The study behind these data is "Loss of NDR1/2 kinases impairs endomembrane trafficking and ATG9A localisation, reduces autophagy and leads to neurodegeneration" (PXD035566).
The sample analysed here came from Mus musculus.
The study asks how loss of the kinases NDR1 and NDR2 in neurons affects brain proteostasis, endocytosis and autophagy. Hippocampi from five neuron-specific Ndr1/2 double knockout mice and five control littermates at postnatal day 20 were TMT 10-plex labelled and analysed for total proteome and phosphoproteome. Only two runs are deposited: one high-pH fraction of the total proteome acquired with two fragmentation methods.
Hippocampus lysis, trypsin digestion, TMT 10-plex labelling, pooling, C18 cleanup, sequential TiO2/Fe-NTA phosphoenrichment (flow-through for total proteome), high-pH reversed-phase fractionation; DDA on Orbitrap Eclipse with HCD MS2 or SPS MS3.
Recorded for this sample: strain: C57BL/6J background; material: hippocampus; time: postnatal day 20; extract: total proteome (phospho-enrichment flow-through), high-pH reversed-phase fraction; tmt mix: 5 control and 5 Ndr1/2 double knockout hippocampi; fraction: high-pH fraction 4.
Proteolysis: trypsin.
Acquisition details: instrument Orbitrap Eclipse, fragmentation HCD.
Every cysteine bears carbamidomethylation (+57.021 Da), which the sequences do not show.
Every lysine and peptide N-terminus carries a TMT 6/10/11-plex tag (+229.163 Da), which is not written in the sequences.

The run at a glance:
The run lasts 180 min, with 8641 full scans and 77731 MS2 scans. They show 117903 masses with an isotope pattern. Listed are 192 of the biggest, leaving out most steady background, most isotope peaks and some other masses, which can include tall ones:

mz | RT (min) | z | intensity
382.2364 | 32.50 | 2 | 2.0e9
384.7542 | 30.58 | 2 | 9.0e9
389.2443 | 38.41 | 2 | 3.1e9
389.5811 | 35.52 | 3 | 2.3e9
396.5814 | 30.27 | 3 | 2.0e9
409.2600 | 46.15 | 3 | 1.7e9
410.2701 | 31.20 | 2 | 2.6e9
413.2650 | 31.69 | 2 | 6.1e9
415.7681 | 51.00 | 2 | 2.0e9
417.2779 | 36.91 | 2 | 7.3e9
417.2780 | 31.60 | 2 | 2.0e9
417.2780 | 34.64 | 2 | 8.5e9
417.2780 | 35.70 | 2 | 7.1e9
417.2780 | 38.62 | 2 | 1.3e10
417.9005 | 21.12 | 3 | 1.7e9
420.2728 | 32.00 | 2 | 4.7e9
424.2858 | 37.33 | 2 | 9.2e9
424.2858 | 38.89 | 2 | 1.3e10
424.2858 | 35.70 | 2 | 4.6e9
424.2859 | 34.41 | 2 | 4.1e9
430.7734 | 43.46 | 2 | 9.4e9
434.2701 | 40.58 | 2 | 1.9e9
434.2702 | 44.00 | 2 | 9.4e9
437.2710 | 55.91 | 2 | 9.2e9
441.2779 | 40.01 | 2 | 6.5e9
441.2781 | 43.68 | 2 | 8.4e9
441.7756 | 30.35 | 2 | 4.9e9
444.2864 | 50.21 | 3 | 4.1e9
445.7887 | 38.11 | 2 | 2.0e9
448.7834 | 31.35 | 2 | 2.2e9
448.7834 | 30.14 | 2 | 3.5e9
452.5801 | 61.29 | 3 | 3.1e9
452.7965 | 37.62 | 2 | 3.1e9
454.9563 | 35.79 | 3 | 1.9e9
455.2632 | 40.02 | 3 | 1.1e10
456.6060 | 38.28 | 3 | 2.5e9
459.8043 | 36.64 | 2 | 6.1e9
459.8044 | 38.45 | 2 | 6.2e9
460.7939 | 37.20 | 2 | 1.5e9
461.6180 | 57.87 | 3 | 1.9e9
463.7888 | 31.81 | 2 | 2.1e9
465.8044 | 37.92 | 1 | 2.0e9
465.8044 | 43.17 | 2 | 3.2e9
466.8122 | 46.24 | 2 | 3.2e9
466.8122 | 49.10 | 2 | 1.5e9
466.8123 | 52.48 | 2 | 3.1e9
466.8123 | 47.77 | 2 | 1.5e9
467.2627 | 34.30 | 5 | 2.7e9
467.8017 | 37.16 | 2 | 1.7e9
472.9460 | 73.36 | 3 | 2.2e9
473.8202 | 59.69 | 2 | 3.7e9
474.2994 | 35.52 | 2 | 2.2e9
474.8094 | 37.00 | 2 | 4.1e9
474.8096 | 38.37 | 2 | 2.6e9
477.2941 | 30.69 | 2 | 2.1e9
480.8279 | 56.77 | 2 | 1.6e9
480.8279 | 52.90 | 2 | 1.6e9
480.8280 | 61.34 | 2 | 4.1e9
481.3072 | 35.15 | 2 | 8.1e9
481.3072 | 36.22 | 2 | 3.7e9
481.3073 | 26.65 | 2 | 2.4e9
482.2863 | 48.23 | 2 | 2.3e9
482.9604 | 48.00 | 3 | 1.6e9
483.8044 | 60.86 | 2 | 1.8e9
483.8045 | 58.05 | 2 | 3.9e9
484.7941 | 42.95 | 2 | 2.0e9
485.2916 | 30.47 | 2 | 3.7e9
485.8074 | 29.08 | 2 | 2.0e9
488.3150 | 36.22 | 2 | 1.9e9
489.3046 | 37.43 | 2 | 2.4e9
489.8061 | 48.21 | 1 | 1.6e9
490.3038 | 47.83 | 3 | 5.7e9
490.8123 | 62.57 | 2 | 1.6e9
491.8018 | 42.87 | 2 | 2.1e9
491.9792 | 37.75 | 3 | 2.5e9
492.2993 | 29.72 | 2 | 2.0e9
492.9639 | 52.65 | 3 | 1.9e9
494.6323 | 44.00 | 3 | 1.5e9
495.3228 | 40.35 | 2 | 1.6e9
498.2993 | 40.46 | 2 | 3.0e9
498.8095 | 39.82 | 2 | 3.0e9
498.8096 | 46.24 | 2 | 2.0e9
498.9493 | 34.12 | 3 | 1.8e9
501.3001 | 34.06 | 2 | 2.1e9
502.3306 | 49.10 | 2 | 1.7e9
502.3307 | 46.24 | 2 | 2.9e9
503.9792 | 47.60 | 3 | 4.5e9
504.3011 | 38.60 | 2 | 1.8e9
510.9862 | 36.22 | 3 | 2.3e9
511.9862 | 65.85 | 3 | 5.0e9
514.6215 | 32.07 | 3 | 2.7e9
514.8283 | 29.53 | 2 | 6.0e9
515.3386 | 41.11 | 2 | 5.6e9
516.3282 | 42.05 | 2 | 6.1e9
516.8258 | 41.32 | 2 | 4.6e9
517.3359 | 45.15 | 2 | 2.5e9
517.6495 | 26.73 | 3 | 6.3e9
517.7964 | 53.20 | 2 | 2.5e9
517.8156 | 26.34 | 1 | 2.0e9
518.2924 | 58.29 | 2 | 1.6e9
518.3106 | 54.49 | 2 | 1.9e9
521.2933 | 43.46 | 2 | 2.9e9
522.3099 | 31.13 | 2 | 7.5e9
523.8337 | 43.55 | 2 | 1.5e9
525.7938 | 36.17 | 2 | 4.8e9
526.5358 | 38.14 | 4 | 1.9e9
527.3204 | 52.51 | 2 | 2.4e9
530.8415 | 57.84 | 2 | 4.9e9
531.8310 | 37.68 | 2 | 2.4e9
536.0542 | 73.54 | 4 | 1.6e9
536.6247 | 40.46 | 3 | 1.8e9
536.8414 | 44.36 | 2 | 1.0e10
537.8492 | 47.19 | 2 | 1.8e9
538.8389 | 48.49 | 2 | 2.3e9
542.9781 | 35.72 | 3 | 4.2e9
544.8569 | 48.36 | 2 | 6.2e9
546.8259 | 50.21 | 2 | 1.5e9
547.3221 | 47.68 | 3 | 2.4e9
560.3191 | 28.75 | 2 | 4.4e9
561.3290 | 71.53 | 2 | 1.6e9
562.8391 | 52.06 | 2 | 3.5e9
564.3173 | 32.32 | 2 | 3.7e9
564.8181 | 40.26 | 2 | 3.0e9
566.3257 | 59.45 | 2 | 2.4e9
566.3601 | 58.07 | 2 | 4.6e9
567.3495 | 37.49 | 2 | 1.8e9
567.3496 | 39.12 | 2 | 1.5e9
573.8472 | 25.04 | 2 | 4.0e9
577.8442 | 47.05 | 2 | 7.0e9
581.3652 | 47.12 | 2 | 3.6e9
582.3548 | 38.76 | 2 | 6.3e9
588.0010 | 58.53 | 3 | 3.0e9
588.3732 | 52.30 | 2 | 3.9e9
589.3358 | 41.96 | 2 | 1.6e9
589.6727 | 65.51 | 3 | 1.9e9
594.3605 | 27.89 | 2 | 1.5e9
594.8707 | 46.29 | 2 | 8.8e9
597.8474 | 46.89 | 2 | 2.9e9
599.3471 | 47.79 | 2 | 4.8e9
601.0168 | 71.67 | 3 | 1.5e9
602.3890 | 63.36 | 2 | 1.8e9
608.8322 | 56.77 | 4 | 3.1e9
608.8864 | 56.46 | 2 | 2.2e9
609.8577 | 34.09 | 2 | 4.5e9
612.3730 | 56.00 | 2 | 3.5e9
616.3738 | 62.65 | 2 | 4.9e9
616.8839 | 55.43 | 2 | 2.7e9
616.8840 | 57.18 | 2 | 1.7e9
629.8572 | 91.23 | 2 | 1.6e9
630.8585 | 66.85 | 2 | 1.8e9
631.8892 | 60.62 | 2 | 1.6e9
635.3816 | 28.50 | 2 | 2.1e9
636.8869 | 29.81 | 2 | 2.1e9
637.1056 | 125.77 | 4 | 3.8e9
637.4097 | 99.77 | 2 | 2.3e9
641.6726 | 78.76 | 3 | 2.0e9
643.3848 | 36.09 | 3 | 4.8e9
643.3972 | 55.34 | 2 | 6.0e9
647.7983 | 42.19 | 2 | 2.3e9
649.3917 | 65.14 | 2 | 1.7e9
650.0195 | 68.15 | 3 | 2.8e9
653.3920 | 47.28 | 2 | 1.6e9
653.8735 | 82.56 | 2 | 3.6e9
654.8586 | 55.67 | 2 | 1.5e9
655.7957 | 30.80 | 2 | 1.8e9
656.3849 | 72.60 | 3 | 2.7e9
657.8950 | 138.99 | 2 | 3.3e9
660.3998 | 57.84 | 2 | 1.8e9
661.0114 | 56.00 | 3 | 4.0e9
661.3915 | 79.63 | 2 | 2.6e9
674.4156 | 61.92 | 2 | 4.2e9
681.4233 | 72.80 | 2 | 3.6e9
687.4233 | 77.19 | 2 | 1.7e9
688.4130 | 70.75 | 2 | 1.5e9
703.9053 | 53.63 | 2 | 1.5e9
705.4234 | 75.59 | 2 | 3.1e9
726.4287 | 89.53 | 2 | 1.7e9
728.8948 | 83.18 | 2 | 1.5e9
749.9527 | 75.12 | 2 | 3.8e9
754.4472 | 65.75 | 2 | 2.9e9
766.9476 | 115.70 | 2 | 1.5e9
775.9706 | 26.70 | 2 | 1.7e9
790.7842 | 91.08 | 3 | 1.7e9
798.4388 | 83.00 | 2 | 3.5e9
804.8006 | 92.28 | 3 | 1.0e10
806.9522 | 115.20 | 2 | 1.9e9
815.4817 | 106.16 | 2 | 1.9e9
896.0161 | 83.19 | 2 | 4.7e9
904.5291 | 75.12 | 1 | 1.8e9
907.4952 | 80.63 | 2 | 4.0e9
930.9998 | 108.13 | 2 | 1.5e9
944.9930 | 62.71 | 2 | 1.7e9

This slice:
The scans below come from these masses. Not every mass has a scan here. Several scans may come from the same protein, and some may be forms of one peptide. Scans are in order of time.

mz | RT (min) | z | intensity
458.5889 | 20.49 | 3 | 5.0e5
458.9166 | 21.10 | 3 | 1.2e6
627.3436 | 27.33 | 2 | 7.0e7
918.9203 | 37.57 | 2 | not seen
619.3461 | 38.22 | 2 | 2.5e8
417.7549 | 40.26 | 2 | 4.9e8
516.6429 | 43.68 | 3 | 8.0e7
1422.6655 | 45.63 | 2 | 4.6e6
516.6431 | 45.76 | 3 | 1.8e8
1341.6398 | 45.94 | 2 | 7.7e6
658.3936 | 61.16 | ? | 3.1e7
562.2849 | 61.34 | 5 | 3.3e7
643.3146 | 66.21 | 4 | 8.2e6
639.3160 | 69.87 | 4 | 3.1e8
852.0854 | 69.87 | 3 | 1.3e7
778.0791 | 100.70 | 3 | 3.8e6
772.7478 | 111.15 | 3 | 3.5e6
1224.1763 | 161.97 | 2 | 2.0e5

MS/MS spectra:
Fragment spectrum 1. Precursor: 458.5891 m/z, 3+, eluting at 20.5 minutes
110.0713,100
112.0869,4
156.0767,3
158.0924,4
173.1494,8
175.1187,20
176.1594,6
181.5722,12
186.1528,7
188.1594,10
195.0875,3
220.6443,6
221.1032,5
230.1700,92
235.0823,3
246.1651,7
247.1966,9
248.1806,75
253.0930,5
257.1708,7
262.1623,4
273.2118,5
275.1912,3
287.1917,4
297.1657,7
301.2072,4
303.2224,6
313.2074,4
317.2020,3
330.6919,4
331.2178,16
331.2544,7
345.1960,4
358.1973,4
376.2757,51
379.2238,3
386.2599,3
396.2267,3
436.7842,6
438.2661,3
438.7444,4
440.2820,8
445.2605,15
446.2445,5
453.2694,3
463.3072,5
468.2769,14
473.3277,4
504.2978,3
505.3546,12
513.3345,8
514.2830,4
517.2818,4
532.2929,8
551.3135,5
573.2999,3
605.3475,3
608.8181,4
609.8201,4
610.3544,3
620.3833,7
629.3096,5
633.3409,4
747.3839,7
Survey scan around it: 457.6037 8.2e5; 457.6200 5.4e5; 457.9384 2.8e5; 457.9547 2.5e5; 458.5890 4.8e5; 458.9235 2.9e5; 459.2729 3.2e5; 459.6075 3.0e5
Matched peaks: 110.0713 is immonium H, 230.1700 is cleaved tag, 257.1708 is y2++, 303.2224 is a1, 331.2178 is b1, 376.2757 is y1, 445.2605 is b2, 504.2978 is a3, 513.3345 is y2, 514.2830 is b3-H2O, 532.2929 is b3, 605.3475 is a4, 610.3544 is y3-NH3, 633.3409 is b4, 747.3839 is b5
ID: TNSTNNHK
Reliability: confident
Lower-ranked matches: none
Source protein: Neuroplastin (Nptn, P97300)

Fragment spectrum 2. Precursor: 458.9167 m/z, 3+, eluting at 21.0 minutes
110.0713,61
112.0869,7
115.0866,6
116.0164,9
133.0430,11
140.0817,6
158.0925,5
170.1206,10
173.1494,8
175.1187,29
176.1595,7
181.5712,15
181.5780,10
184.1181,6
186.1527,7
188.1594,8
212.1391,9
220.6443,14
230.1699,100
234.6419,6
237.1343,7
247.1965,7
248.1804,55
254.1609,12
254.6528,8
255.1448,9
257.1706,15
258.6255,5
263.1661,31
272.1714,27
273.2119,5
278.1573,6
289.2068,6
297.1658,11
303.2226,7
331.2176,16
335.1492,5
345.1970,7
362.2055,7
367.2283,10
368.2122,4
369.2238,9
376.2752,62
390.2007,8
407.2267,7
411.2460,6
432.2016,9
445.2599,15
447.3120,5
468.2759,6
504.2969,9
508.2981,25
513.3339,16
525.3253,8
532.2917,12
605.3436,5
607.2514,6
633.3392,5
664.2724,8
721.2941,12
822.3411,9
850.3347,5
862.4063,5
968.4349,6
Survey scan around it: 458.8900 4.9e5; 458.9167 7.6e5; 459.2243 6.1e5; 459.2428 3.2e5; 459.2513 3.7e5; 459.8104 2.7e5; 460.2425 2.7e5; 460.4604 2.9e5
Against scan 1, the neutral mass is about 0.98 Da heavier. Recurring here: scan 1's b1, b2, b3, b4, y1, y2 and y2++.
Matched peaks: 110.0713 is immonium H, 230.1699 is cleaved tag, 257.1706 is y2++, 303.2226 is a1, 331.2176 is b1, 376.2752 is y1, 445.2599 is b2, 504.2969 is a3, 513.3339 is y2, 532.2917 is b3, 605.3436 is a4, 633.3392 is b4, 862.4063 is b6
ID: TNSTNN(+0.98)HK
Reliability: possible
Lower-ranked matches: TNSTN(+0.98)NHK (possible)
The site of the modification is ambiguous.
Source protein: Neuroplastin (Nptn, P97300)

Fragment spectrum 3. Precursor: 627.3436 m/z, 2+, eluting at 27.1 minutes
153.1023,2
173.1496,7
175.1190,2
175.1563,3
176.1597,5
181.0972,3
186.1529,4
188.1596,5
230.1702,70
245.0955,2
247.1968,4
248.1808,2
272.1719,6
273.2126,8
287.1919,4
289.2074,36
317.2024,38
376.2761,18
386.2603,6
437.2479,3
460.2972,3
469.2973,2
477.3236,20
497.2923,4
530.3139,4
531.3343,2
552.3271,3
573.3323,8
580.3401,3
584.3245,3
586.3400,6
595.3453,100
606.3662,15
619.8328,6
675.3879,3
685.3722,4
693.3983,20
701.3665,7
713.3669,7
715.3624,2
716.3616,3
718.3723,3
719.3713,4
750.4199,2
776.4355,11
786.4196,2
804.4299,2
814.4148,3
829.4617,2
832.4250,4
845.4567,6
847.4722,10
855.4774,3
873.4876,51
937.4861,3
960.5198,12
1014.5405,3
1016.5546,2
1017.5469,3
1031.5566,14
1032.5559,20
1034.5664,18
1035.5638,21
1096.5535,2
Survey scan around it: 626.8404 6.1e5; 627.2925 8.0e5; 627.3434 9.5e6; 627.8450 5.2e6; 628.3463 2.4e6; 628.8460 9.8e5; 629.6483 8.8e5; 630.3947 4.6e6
Matched peaks: 230.1702 is cleaved tag, 289.2074 is a1, 317.2024 is b1, 376.2761 is y1, 386.2603 is a2, 460.2972 is y2-NH3, 477.3236 is y2, 497.2923 is b3-CH4SO, 584.3245 is b4-CH4SO, 595.3453 is parent-CH4SO++, 606.3662 is y3, 675.3879 is y4-H2O, 693.3983 is y4, 713.3669 is b5-CH4SO, 776.4355 is y5-CH4SO, 814.4148 is b6-CH4SO, 873.4876 is y6-CH4SO, 937.4861 is y6
ID: SPM(+15.99)SETK
Reliability: confident
Lower-ranked matches: none
Source protein: Neuroplastin (Nptn, P97300)

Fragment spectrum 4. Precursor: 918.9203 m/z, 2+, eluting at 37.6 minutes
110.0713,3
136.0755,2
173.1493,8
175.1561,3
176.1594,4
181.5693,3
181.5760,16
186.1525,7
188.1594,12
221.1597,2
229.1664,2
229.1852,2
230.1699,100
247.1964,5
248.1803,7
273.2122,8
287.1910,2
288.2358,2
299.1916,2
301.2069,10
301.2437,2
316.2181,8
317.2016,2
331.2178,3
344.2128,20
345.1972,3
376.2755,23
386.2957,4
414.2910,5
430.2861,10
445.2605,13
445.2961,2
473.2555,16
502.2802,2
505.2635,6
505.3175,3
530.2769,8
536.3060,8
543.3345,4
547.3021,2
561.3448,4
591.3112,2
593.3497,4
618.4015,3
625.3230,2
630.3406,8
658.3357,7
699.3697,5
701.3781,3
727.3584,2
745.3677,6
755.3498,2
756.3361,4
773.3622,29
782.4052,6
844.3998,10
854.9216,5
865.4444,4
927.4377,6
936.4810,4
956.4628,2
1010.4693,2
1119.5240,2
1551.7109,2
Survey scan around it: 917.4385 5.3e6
Matched peaks: 136.0755 is immonium Y, 230.1699 is cleaved tag, 316.2181 is a1, 344.2128 is b1, 376.2755 is y1, 445.2605 is a2, 473.2555 is b2, 502.2802 is a3, 530.2769 is b3, 536.3060 is y2, 630.3406 is a4, 658.3357 is b4, 699.3697 is y3, 745.3677 is a5, 755.3498 is b5-H2O, 756.3361 is b5-NH3, 773.3622 is b5, 782.4052 is y4-CH4SO, 844.3998 is b6, 927.4377 is b7-CH4SO
ID: NEGQDAM(+15.99)M(+15.99)YCK
Reliability: confident
Lower-ranked matches: none
Source protein: Neuroplastin (Nptn, P97300)

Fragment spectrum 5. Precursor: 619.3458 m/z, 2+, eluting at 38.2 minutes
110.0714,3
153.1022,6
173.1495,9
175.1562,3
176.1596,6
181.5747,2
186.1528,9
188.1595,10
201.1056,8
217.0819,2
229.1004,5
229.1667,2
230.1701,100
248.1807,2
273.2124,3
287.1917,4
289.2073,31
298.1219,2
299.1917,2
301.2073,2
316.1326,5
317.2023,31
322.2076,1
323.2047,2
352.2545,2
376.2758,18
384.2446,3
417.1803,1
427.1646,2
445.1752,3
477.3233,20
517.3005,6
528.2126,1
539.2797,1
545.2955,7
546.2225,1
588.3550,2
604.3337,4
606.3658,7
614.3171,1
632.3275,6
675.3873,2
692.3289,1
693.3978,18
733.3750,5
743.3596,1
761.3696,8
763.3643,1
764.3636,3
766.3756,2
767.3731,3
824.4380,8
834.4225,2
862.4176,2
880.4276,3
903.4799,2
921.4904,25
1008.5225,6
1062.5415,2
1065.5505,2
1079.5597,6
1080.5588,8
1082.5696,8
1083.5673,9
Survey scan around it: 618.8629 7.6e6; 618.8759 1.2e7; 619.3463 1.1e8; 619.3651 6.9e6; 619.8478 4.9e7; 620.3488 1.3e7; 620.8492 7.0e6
Against scan 3, this peptide measures about 16.00 Da lighter. Recurring here: that scan's b1, y1, y2, y3 and y4. Moved by the same mass: that scan's y6 to 921.4904.
Matched peaks: 201.1056 is int(PM-CO), 217.0819 is int(SE), 229.1004 is int(PM), 230.1701 is cleaved tag, 289.2073 is a1, 298.1219 is int(PMS-H2O), 316.1326 is int(PMS), 317.2023 is b1, 376.2758 is y1, 445.1752 is int(PMSE), 477.3233 is y2, 517.3005 is a3, 545.2955 is b3, 546.2225 is int(PMSET), 588.3550 is y3-H2O, 604.3337 is a4, 606.3658 is y3, 614.3171 is b4-H2O, 632.3275 is b4, 675.3873 is y4-H2O, 693.3978 is y4, 733.3750 is a5, 743.3596 is b5-H2O, 761.3696 is b5, 824.4380 is y5, 834.4225 is a6, 862.4176 is b6, 903.4799 is y6-H2O, 921.4904 is y6
ID: SPMSETK
Reliability: confident
Lower-ranked matches: none
Source protein: Neuroplastin (Nptn, P97300)

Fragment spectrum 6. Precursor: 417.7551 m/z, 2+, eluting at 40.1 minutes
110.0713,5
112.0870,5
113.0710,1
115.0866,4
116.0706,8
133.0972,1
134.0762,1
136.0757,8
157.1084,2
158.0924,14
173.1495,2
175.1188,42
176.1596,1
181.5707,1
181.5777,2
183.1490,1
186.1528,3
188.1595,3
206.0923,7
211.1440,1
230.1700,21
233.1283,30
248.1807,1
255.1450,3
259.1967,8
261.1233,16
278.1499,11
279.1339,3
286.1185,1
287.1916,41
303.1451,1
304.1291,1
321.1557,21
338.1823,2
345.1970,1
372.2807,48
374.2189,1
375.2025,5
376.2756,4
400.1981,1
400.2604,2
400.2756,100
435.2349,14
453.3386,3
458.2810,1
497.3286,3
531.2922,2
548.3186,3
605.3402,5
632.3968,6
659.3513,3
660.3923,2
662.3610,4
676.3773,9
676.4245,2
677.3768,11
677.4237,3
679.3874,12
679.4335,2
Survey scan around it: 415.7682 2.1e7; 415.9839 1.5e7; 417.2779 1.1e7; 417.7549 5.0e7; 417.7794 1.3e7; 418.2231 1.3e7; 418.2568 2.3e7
Matched peaks: no ion series assigned
ID: unknown

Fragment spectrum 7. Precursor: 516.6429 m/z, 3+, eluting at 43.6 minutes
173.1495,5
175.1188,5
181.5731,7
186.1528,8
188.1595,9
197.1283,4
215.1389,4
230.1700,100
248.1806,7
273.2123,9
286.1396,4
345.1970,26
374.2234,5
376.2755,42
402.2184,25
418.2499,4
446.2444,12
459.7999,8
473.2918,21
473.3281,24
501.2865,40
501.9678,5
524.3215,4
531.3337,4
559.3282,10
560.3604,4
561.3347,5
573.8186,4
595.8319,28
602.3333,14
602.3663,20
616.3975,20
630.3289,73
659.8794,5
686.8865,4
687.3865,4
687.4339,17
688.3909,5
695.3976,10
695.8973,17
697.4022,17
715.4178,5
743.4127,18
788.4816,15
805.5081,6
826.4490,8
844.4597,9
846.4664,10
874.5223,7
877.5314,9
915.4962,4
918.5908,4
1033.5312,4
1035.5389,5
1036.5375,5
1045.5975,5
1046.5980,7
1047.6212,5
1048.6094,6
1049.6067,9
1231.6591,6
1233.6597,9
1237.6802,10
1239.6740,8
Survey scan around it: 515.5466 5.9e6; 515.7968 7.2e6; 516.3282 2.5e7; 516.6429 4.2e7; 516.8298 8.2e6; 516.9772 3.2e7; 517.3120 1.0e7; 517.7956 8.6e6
Matched peaks: 197.1283 is int(LT-H2O), 215.1389 is int(LT), 230.1700 is cleaved tag, 286.1396 is int(GVE), 345.1970 is b1, 374.2234 is a2, 376.2755 is y1, 402.2184 is b2, 459.7999 is y6++, 473.2918 is a3, 501.2865 is b3, 524.3215 is y7++, 602.3333 is a4, 602.3663 is y9++, 616.3975 is y3-NH3, 630.3289 is b4, 687.4339 is y4-NH3, 715.4178 is a5, 743.4127 is b5, 788.4816 is y5-NH3, 805.5081 is y5, 826.4490 is b6-H2O, 844.4597 is b6, 915.4962 is b7, 918.5908 is y6
ID: N(+0.98)GVELTATRK
Reliability: confident
Lower-ranked matches: none
Source protein: Neuroplastin (Nptn, P97300)

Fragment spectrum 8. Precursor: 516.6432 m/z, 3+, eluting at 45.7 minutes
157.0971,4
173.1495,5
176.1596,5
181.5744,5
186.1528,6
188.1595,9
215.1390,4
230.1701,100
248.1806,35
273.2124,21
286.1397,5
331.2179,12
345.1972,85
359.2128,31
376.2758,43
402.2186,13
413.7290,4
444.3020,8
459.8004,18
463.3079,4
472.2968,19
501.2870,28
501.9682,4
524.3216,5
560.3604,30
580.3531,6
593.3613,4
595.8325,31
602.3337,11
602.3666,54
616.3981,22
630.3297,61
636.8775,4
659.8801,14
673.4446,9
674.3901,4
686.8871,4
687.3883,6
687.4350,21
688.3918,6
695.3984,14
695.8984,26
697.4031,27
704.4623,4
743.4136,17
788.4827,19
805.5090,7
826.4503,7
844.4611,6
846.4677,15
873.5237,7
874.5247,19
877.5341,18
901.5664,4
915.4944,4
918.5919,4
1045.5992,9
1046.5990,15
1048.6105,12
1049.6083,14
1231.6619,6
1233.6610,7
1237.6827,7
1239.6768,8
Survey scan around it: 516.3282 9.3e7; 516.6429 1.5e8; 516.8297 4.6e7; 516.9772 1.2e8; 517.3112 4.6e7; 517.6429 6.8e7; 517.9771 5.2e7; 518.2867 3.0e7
The same precursor as scan 7, but 2 min later. Recurring here: scan 7's b6, b7, y1, y5, y6, y6++, y7++ and y9++.
Matched peaks: 157.0971 is int(GV), 215.1390 is int(LT), 230.1701 is cleaved tag, 286.1397 is int(GVE), 345.1972 is b1, 376.2758 is y1, 402.2186 is b2, 459.8004 is y6++, 501.2870 is b3, 524.3216 is y7++, 593.3613 is y9-H2O++, 602.3337 is a4, 602.3666 is y9++, 616.3981 is y3-NH3, 630.3297 is b4, 687.4350 is y4-NH3, 704.4623 is y4, 743.4136 is b5, 788.4827 is y5-NH3, 805.5090 is y5, 826.4503 is b6-H2O, 844.4611 is b6, 901.5664 is y6-NH3, 915.4944 is b7, 918.5919 is y6
ID: N(+0.98)GVELTATRK
Reliability: confident
Lower-ranked matches: none
Source protein: Neuroplastin (Nptn, P97300)

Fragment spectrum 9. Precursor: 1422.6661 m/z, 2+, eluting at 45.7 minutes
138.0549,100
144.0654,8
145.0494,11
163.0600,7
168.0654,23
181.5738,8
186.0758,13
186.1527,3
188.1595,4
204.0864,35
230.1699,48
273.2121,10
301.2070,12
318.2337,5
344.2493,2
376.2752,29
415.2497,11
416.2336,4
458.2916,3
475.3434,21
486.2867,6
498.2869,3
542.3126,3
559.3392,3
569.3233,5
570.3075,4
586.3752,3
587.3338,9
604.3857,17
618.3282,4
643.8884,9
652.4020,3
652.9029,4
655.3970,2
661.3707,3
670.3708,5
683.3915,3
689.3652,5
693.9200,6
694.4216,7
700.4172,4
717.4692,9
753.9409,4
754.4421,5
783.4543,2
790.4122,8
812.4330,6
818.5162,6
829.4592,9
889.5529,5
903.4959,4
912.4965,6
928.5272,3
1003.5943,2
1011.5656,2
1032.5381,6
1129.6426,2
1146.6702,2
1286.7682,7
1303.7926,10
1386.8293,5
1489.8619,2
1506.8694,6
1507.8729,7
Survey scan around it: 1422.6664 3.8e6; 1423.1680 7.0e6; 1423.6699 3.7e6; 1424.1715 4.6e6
Matched peaks: 138.0549 is ox HexNAc fragment, 144.0654 is ox HexNAc fragment, 168.0654 is ox HexNAc-2H2O, 186.0758 is ox HexNAc-H2O, 204.0864 is ox HexNAc, 230.1699 is cleaved tag, 273.2121 is a1, 301.2070 is b1, 376.2752 is y1, 415.2497 is b2, 458.2916 is a3, 475.3434 is y2, 486.2867 is b3, 559.3392 is a4, 569.3233 is b4-H2O, 570.3075 is b4-NH3, 586.3752 is y3-H2O, 587.3338 is b4, 604.3857 is y3, 652.4020 is Y0++, 652.9029 is Y0++ 13C, 683.3915 is b5-NH3, 700.4172 is b5, 717.4692 is y4, 753.9409 is Y1++, 754.4421 is Y1++ 13C, 812.4330 is b6-NH3, 818.5162 is y5, 829.4592 is b6, 889.5529 is y6, 928.5272 is b7, 1003.5943 is y7, 1303.7926 is Y0, 1506.8694 is Y1, 1507.8729 is Y1 13C
ID: AN(+1540.53)ATIEVK
Reliability: probable
Lower-ranked matches: none
Source protein: Neuroplastin (Nptn, P97300)

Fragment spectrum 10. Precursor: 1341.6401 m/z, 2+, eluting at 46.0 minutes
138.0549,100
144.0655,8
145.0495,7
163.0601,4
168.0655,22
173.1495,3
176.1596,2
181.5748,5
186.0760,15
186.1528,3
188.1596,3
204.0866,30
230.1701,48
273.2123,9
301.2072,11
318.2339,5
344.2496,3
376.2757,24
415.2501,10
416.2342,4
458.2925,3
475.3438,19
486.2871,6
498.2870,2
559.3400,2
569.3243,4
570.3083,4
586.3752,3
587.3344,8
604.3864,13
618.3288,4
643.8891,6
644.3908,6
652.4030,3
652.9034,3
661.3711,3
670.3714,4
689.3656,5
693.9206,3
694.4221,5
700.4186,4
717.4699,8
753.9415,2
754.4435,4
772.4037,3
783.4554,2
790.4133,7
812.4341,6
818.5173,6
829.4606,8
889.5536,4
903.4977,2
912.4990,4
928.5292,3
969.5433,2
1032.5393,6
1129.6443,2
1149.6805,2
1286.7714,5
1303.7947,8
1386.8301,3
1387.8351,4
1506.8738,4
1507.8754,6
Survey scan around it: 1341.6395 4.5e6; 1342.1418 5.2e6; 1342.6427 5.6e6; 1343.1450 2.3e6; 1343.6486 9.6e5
Matched peaks: 138.0549 is ox HexNAc fragment, 144.0655 is ox HexNAc fragment, 168.0655 is ox HexNAc-2H2O, 186.0760 is ox HexNAc-H2O, 204.0866 is ox HexNAc, 230.1701 is cleaved tag, 273.2123 is a1, 301.2072 is b1, 376.2757 is y1, 415.2501 is b2, 458.2925 is a3, 475.3438 is y2, 486.2871 is b3, 559.3400 is a4, 569.3243 is b4-H2O, 570.3083 is b4-NH3, 586.3752 is y3-H2O, 587.3344 is b4, 604.3864 is y3, 652.4030 is Y0++, 652.9034 is Y0++ 13C, 700.4186 is b5, 717.4699 is y4, 753.9415 is Y1++, 754.4435 is Y1++ 13C, 812.4341 is b6-NH3, 818.5173 is y5, 829.4606 is b6, 889.5536 is y6, 928.5292 is b7, 1303.7947 is Y0, 1506.8738 is Y1, 1507.8754 is Y1 13C
ID: AN(+1378.48)ATIEVK
Reliability: probable
Lower-ranked matches: none
Source protein: Neuroplastin (Nptn, P97300)

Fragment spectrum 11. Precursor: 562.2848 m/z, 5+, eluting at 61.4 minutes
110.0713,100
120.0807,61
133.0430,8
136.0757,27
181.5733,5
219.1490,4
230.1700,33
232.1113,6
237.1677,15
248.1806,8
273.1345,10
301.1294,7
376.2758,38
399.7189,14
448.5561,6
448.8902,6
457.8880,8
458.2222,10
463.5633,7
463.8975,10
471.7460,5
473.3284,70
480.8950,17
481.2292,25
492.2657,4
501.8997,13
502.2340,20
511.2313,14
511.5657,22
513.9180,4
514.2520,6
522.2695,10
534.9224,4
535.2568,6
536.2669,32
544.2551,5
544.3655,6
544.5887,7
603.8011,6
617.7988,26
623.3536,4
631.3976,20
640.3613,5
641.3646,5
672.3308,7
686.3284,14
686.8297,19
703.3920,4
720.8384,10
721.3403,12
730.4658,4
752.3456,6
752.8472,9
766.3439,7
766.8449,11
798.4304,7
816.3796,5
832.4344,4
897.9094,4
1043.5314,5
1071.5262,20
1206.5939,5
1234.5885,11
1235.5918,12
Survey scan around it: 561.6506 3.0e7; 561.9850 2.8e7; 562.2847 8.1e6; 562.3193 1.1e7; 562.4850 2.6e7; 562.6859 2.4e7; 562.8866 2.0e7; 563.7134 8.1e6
Matched peaks: 110.0713 is immonium H, 120.0807 is immonium F, 133.0430 is immonium C(cam), 136.0757 is immonium Y, 230.1700 is cleaved tag, 237.1677 is y2++, 273.1345 is int(YH-CO), 301.1294 is int(YH), 376.2758 is y1, 399.7189 is b5++, 457.8880 is b10+++, 458.2222 is b10+++ 13C, 471.7460 is b7++, 473.3284 is y2, 511.2313 is b11+++, 511.5657 is b11+++ 13C, 536.2669 is b8++, 544.2551 is b12+++, 544.3655 is y3, 544.5887 is b12+++ 13C, 617.7988 is b9++, 631.3976 is y4, 686.3284 is b10++, 686.8297 is b10++ 13C, 730.4658 is y5, 766.3439 is b11++, 766.8449 is b11++ 13C, 798.4304 is b5, 1043.5314 is a8, 1071.5262 is b8, 1206.5939 is a9, 1234.5885 is b9, 1235.5918 is b9 13C
ID: PRAEDSGEYHCVYHFVSAPK
Reliability: confident
Lower-ranked matches: none
Source protein: Neuroplastin (Nptn, P97300)

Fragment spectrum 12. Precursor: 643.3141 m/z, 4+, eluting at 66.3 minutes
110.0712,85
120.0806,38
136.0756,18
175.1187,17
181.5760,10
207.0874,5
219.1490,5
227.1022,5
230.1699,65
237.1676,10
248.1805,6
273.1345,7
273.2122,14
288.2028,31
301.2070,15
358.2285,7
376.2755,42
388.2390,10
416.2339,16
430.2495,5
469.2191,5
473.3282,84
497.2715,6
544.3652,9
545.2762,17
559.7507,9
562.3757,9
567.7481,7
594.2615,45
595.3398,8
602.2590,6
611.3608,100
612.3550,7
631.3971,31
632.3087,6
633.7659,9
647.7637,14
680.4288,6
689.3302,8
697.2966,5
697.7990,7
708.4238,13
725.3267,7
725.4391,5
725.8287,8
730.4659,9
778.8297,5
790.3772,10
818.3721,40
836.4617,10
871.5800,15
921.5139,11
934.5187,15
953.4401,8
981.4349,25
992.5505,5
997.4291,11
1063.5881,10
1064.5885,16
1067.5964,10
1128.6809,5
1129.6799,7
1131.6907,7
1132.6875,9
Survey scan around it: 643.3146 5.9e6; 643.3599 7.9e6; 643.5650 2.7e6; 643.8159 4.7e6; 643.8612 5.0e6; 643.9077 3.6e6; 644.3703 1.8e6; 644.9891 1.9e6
Compared with scan 11, this peptide measures about 237.16 Da lighter. The peaks in common include scan 11's y1, y2, y2++, y3, y4 and y5. Moved by the same mass, divided by the ion's charge: that scan's b10++ to 567.7481 (b8++ here), b11++ to 647.7637 (b9++ here).
Matched peaks: 110.0712 is immonium H, 120.0806 is immonium F, 136.0756 is immonium Y, 230.1699 is cleaved tag, 237.1676 is y2++, 273.2122 is a1, 301.2070 is b1, 376.2755 is y1, 430.2495 is b2, 473.3282 is y2, 544.3652 is y3, 545.2762 is b3, 567.7481 is b8++, 631.3971 is y4, 632.3087 is b4, 647.7637 is b9++, 689.3302 is b5, 697.2966 is b10++, 697.7990 is b10++ 13C, 730.4659 is y5, 778.8297 is b11++, 790.3772 is a6, 818.3721 is b6, 953.4401 is a7, 981.4349 is b7
ID: AEDSGEYH(+15.99)CVYHFVSAPK
Reliability: likely
Lower-ranked matches: none
Source protein: Neuroplastin (Nptn, P97300), if the peptide is right

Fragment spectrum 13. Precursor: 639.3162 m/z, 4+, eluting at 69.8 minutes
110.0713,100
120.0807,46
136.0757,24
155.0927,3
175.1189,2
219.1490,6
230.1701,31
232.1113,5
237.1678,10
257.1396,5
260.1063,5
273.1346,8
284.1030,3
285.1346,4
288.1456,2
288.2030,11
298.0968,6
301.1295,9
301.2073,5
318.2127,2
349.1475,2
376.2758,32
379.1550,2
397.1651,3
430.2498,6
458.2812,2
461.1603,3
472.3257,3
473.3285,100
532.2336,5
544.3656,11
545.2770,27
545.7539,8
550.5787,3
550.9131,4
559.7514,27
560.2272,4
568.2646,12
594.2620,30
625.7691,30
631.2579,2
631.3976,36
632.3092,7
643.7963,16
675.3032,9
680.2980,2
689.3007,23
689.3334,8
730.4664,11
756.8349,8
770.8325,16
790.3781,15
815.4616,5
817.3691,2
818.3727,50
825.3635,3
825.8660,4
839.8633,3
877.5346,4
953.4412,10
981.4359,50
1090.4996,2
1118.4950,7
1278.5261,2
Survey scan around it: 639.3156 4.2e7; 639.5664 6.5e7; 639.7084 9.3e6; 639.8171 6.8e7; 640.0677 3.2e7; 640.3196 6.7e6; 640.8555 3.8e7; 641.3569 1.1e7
Compared with scan 11, this peptide measures about 253.15 Da lighter. Shared peaks include scan 11's y1, y2, y2++, y3, y4 and y5. Moved by the same mass, divided by the ion's charge: that scan's b5 to 545.2770 (b3 here), b8 to 818.3727 (b6 here), b9 to 981.4359 (b7 here), b10++ to 559.7514 (b8++ here).
Matched peaks: 110.0713 is immonium H, 120.0807 is immonium F, 136.0757 is immonium Y, 230.1701 is cleaved tag, 232.1113 is int(CV-CO), 237.1678 is y2++, 257.1396 is int(HF-CO), 260.1063 is int(CV), 273.1346 is int(YH-CO), 285.1346 is int(HF), 298.0968 is int(HC), 301.1295 is int(YH), 301.2073 is b1, 376.2758 is y1, 397.1651 is int(HCV), 430.2498 is b2, 461.1603 is int(YHC), 473.3285 is y2, 544.3656 is y3, 545.2770 is b3, 559.7514 is b8++, 560.2272 is int(YHCV), 631.3976 is y4, 632.3092 is b4, 680.2980 is b10-H2O++, 689.3007 is b10++, 689.3334 is b5, 730.4664 is y5, 770.8325 is b11++, 790.3781 is a6, 818.3727 is b6, 877.5346 is y6, 953.4412 is a7, 981.4359 is b7, 1090.4996 is a8, 1118.4950 is b8, 1278.5261 is b9
ID: AEDSGEYHCVYHFVSAPK
Reliability: confident
Lower-ranked matches: none
Source protein: Neuroplastin (Nptn, P97300)

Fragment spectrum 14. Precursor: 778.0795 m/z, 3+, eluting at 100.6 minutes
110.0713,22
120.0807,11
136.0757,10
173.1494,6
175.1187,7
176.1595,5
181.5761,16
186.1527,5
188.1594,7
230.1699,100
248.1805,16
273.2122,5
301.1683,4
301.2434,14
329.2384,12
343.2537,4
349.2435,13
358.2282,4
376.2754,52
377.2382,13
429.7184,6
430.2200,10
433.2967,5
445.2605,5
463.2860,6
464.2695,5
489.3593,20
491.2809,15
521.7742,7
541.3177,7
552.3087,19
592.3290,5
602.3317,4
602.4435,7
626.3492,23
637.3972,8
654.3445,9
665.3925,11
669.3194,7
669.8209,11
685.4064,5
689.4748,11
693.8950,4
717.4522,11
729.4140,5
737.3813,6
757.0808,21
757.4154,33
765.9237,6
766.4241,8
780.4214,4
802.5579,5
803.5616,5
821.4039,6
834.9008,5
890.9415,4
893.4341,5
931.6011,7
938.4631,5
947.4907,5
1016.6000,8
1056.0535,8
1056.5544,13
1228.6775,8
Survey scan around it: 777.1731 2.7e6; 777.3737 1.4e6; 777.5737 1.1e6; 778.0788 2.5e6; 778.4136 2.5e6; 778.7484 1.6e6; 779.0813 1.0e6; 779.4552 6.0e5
Matched peaks: 120.0807 is immonium F, 136.0757 is immonium Y, 230.1699 is cleaved tag, 349.2435 is a1, 376.2754 is y1, 377.2382 is b1, 463.2860 is a2, 489.3593 is y2, 491.2809 is b2, 602.4435 is y3, 626.3492 is a3, 654.3445 is b3, 689.4748 is y4, 737.3813 is b4-CH4SO, 766.4241 is y11++, 802.5579 is y5, 931.6011 is y6
ID: FNYM(+15.99)AEREDELSLIK
Reliability: confident
Lower-ranked matches: none
Source protein: SH2/SH3 adapter protein Nck1 (Nck1, Q99M51)

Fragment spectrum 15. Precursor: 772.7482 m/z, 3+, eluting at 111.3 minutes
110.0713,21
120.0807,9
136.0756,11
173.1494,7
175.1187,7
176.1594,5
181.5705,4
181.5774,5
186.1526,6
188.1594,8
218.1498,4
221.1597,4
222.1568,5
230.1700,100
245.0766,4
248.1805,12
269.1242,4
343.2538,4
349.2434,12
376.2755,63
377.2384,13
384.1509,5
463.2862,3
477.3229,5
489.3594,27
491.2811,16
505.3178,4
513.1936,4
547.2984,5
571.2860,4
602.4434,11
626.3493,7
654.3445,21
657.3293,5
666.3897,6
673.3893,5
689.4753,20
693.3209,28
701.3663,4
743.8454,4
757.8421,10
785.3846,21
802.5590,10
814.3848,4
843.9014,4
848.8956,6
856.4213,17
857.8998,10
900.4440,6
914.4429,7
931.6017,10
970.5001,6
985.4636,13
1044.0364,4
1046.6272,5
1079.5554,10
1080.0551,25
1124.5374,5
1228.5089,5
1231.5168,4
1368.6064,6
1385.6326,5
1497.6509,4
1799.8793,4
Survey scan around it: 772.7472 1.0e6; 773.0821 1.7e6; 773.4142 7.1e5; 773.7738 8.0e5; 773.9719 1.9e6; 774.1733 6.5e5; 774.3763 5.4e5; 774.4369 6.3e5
Compared with scan 14, the neutral mass is about 15.99 Da lighter. The peaks in common include that scan's b2, b3, y1, y2, y3, y4, y5 and y6.
Matched peaks: 120.0807 is immonium F, 136.0756 is immonium Y, 230.1700 is cleaved tag, 245.0766 is int(ED), 349.2434 is a1, 376.2755 is y1, 377.2384 is b1, 463.2862 is a2, 489.3594 is y2, 491.2811 is b2, 571.2860 is b7++, 602.4434 is y3, 626.3493 is a3, 654.3445 is b3, 666.3897 is y9++, 689.4753 is y4, 693.3209 is b9++, 757.8421 is b10++, 785.3846 is b4, 802.5590 is y5, 814.3848 is b11++, 848.8956 is b12-H2O++, 856.4213 is b5, 857.8998 is b12++, 914.4429 is b13++, 931.6017 is y6, 970.5001 is y14++, 985.4636 is b6, 1046.6272 is y7, 1124.5374 is b7-NH3, 1368.6064 is b9-NH3, 1385.6326 is b9, 1497.6509 is b10-NH3
ID: FNYMAEREDELSLIK
Reliability: confident
Lower-ranked matches: none
Source protein: SH2/SH3 adapter protein Nck1 (Nck1, Q99M51)

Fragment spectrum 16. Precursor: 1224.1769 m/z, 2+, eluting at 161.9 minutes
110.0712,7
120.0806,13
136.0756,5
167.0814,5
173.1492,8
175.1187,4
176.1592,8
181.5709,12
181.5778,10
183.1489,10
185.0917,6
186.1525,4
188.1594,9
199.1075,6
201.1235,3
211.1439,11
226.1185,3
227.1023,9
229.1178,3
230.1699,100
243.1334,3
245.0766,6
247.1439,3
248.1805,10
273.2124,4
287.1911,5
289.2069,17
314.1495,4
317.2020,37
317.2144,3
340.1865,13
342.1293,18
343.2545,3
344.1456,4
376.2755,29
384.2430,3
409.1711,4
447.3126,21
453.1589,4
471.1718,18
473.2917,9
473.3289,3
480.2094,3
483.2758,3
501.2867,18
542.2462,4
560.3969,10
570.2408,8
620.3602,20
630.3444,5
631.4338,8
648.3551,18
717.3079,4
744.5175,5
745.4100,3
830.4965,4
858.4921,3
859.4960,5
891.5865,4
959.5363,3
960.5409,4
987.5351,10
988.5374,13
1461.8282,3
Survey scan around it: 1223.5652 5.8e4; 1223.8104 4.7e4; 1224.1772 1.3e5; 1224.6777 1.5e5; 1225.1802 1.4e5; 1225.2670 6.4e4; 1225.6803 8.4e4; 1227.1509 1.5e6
Matched peaks: 120.0806 is immonium F, 230.1699 is cleaved tag, 289.2069 is a1, 317.2020 is b1, 340.1865 is int(PLE), 342.1293 is int(PED), 344.1456 is int(DEV), 376.2755 is y1, 447.3126 is y2, 471.1718 is int(EPED), 473.2917 is a3, 483.2758 is b3-H2O, 501.2867 is b3, 560.3969 is y3, 570.2408 is int(PEDEV), 620.3602 is a4, 630.3444 is b4-H2O, 631.4338 is y4, 648.3551 is b4, 717.3079 is int(PEDEVF), 744.5175 is y5, 745.4100 is b5, 830.4965 is a6, 858.4921 is b6, 891.5865 is y6, 959.5363 is a7, 987.5351 is b7
ID: SPSFPLEPEDEVFLAIAK
Reliability: confident
Lower-ranked matches: none
Source protein: TBC1 domain family member 7 (Tbc1d7, Q9D0K0)

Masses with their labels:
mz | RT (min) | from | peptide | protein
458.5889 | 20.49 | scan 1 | TNSTNNHK | Nptn
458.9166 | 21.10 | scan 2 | TNSTNN(+0.98)HK (site uncertain) | Nptn
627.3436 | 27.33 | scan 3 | SPM(+15.99)SETK | Nptn
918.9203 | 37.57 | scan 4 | NEGQDAM(+15.99)M(+15.99)YCK | Nptn
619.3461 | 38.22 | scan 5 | SPMSETK | Nptn
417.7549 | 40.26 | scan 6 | unknown | -
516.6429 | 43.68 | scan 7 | N(+0.98)GVELTATRK | Nptn
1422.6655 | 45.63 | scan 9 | AN(+1540.53)ATIEVK | Nptn
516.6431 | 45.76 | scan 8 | N(+0.98)GVELTATRK | Nptn
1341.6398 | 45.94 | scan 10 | AN(+1378.48)ATIEVK | Nptn
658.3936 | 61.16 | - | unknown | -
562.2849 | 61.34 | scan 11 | PRAEDSGEYHCVYHFVSAPK | Nptn
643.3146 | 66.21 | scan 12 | AEDSGEYH(+15.99)CVYHFVSAPK (uncertain) | Nptn, if the peptide is right
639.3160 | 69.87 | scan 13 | AEDSGEYHCVYHFVSAPK | Nptn
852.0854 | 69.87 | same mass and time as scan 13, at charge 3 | AEDSGEYHCVYHFVSAPK | Nptn
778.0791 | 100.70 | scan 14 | FNYM(+15.99)AEREDELSLIK | Nck1
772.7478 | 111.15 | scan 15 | FNYMAEREDELSLIK | Nck1
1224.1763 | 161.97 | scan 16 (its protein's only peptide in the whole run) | SPSFPLEPEDEVFLAIAK | Tbc1d7 (rests on one peptide)

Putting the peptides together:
- Scans 1, 2, 3, 4, 5, 7, 8, 9, 10, 11 and 13: 7 peptides of Neuroplastin (Nptn, P97300). These scans cover residues 36-42, 186-195, 207-234, 249-259 and 380-387 of its 397 residues. Scan 12 may belong here too.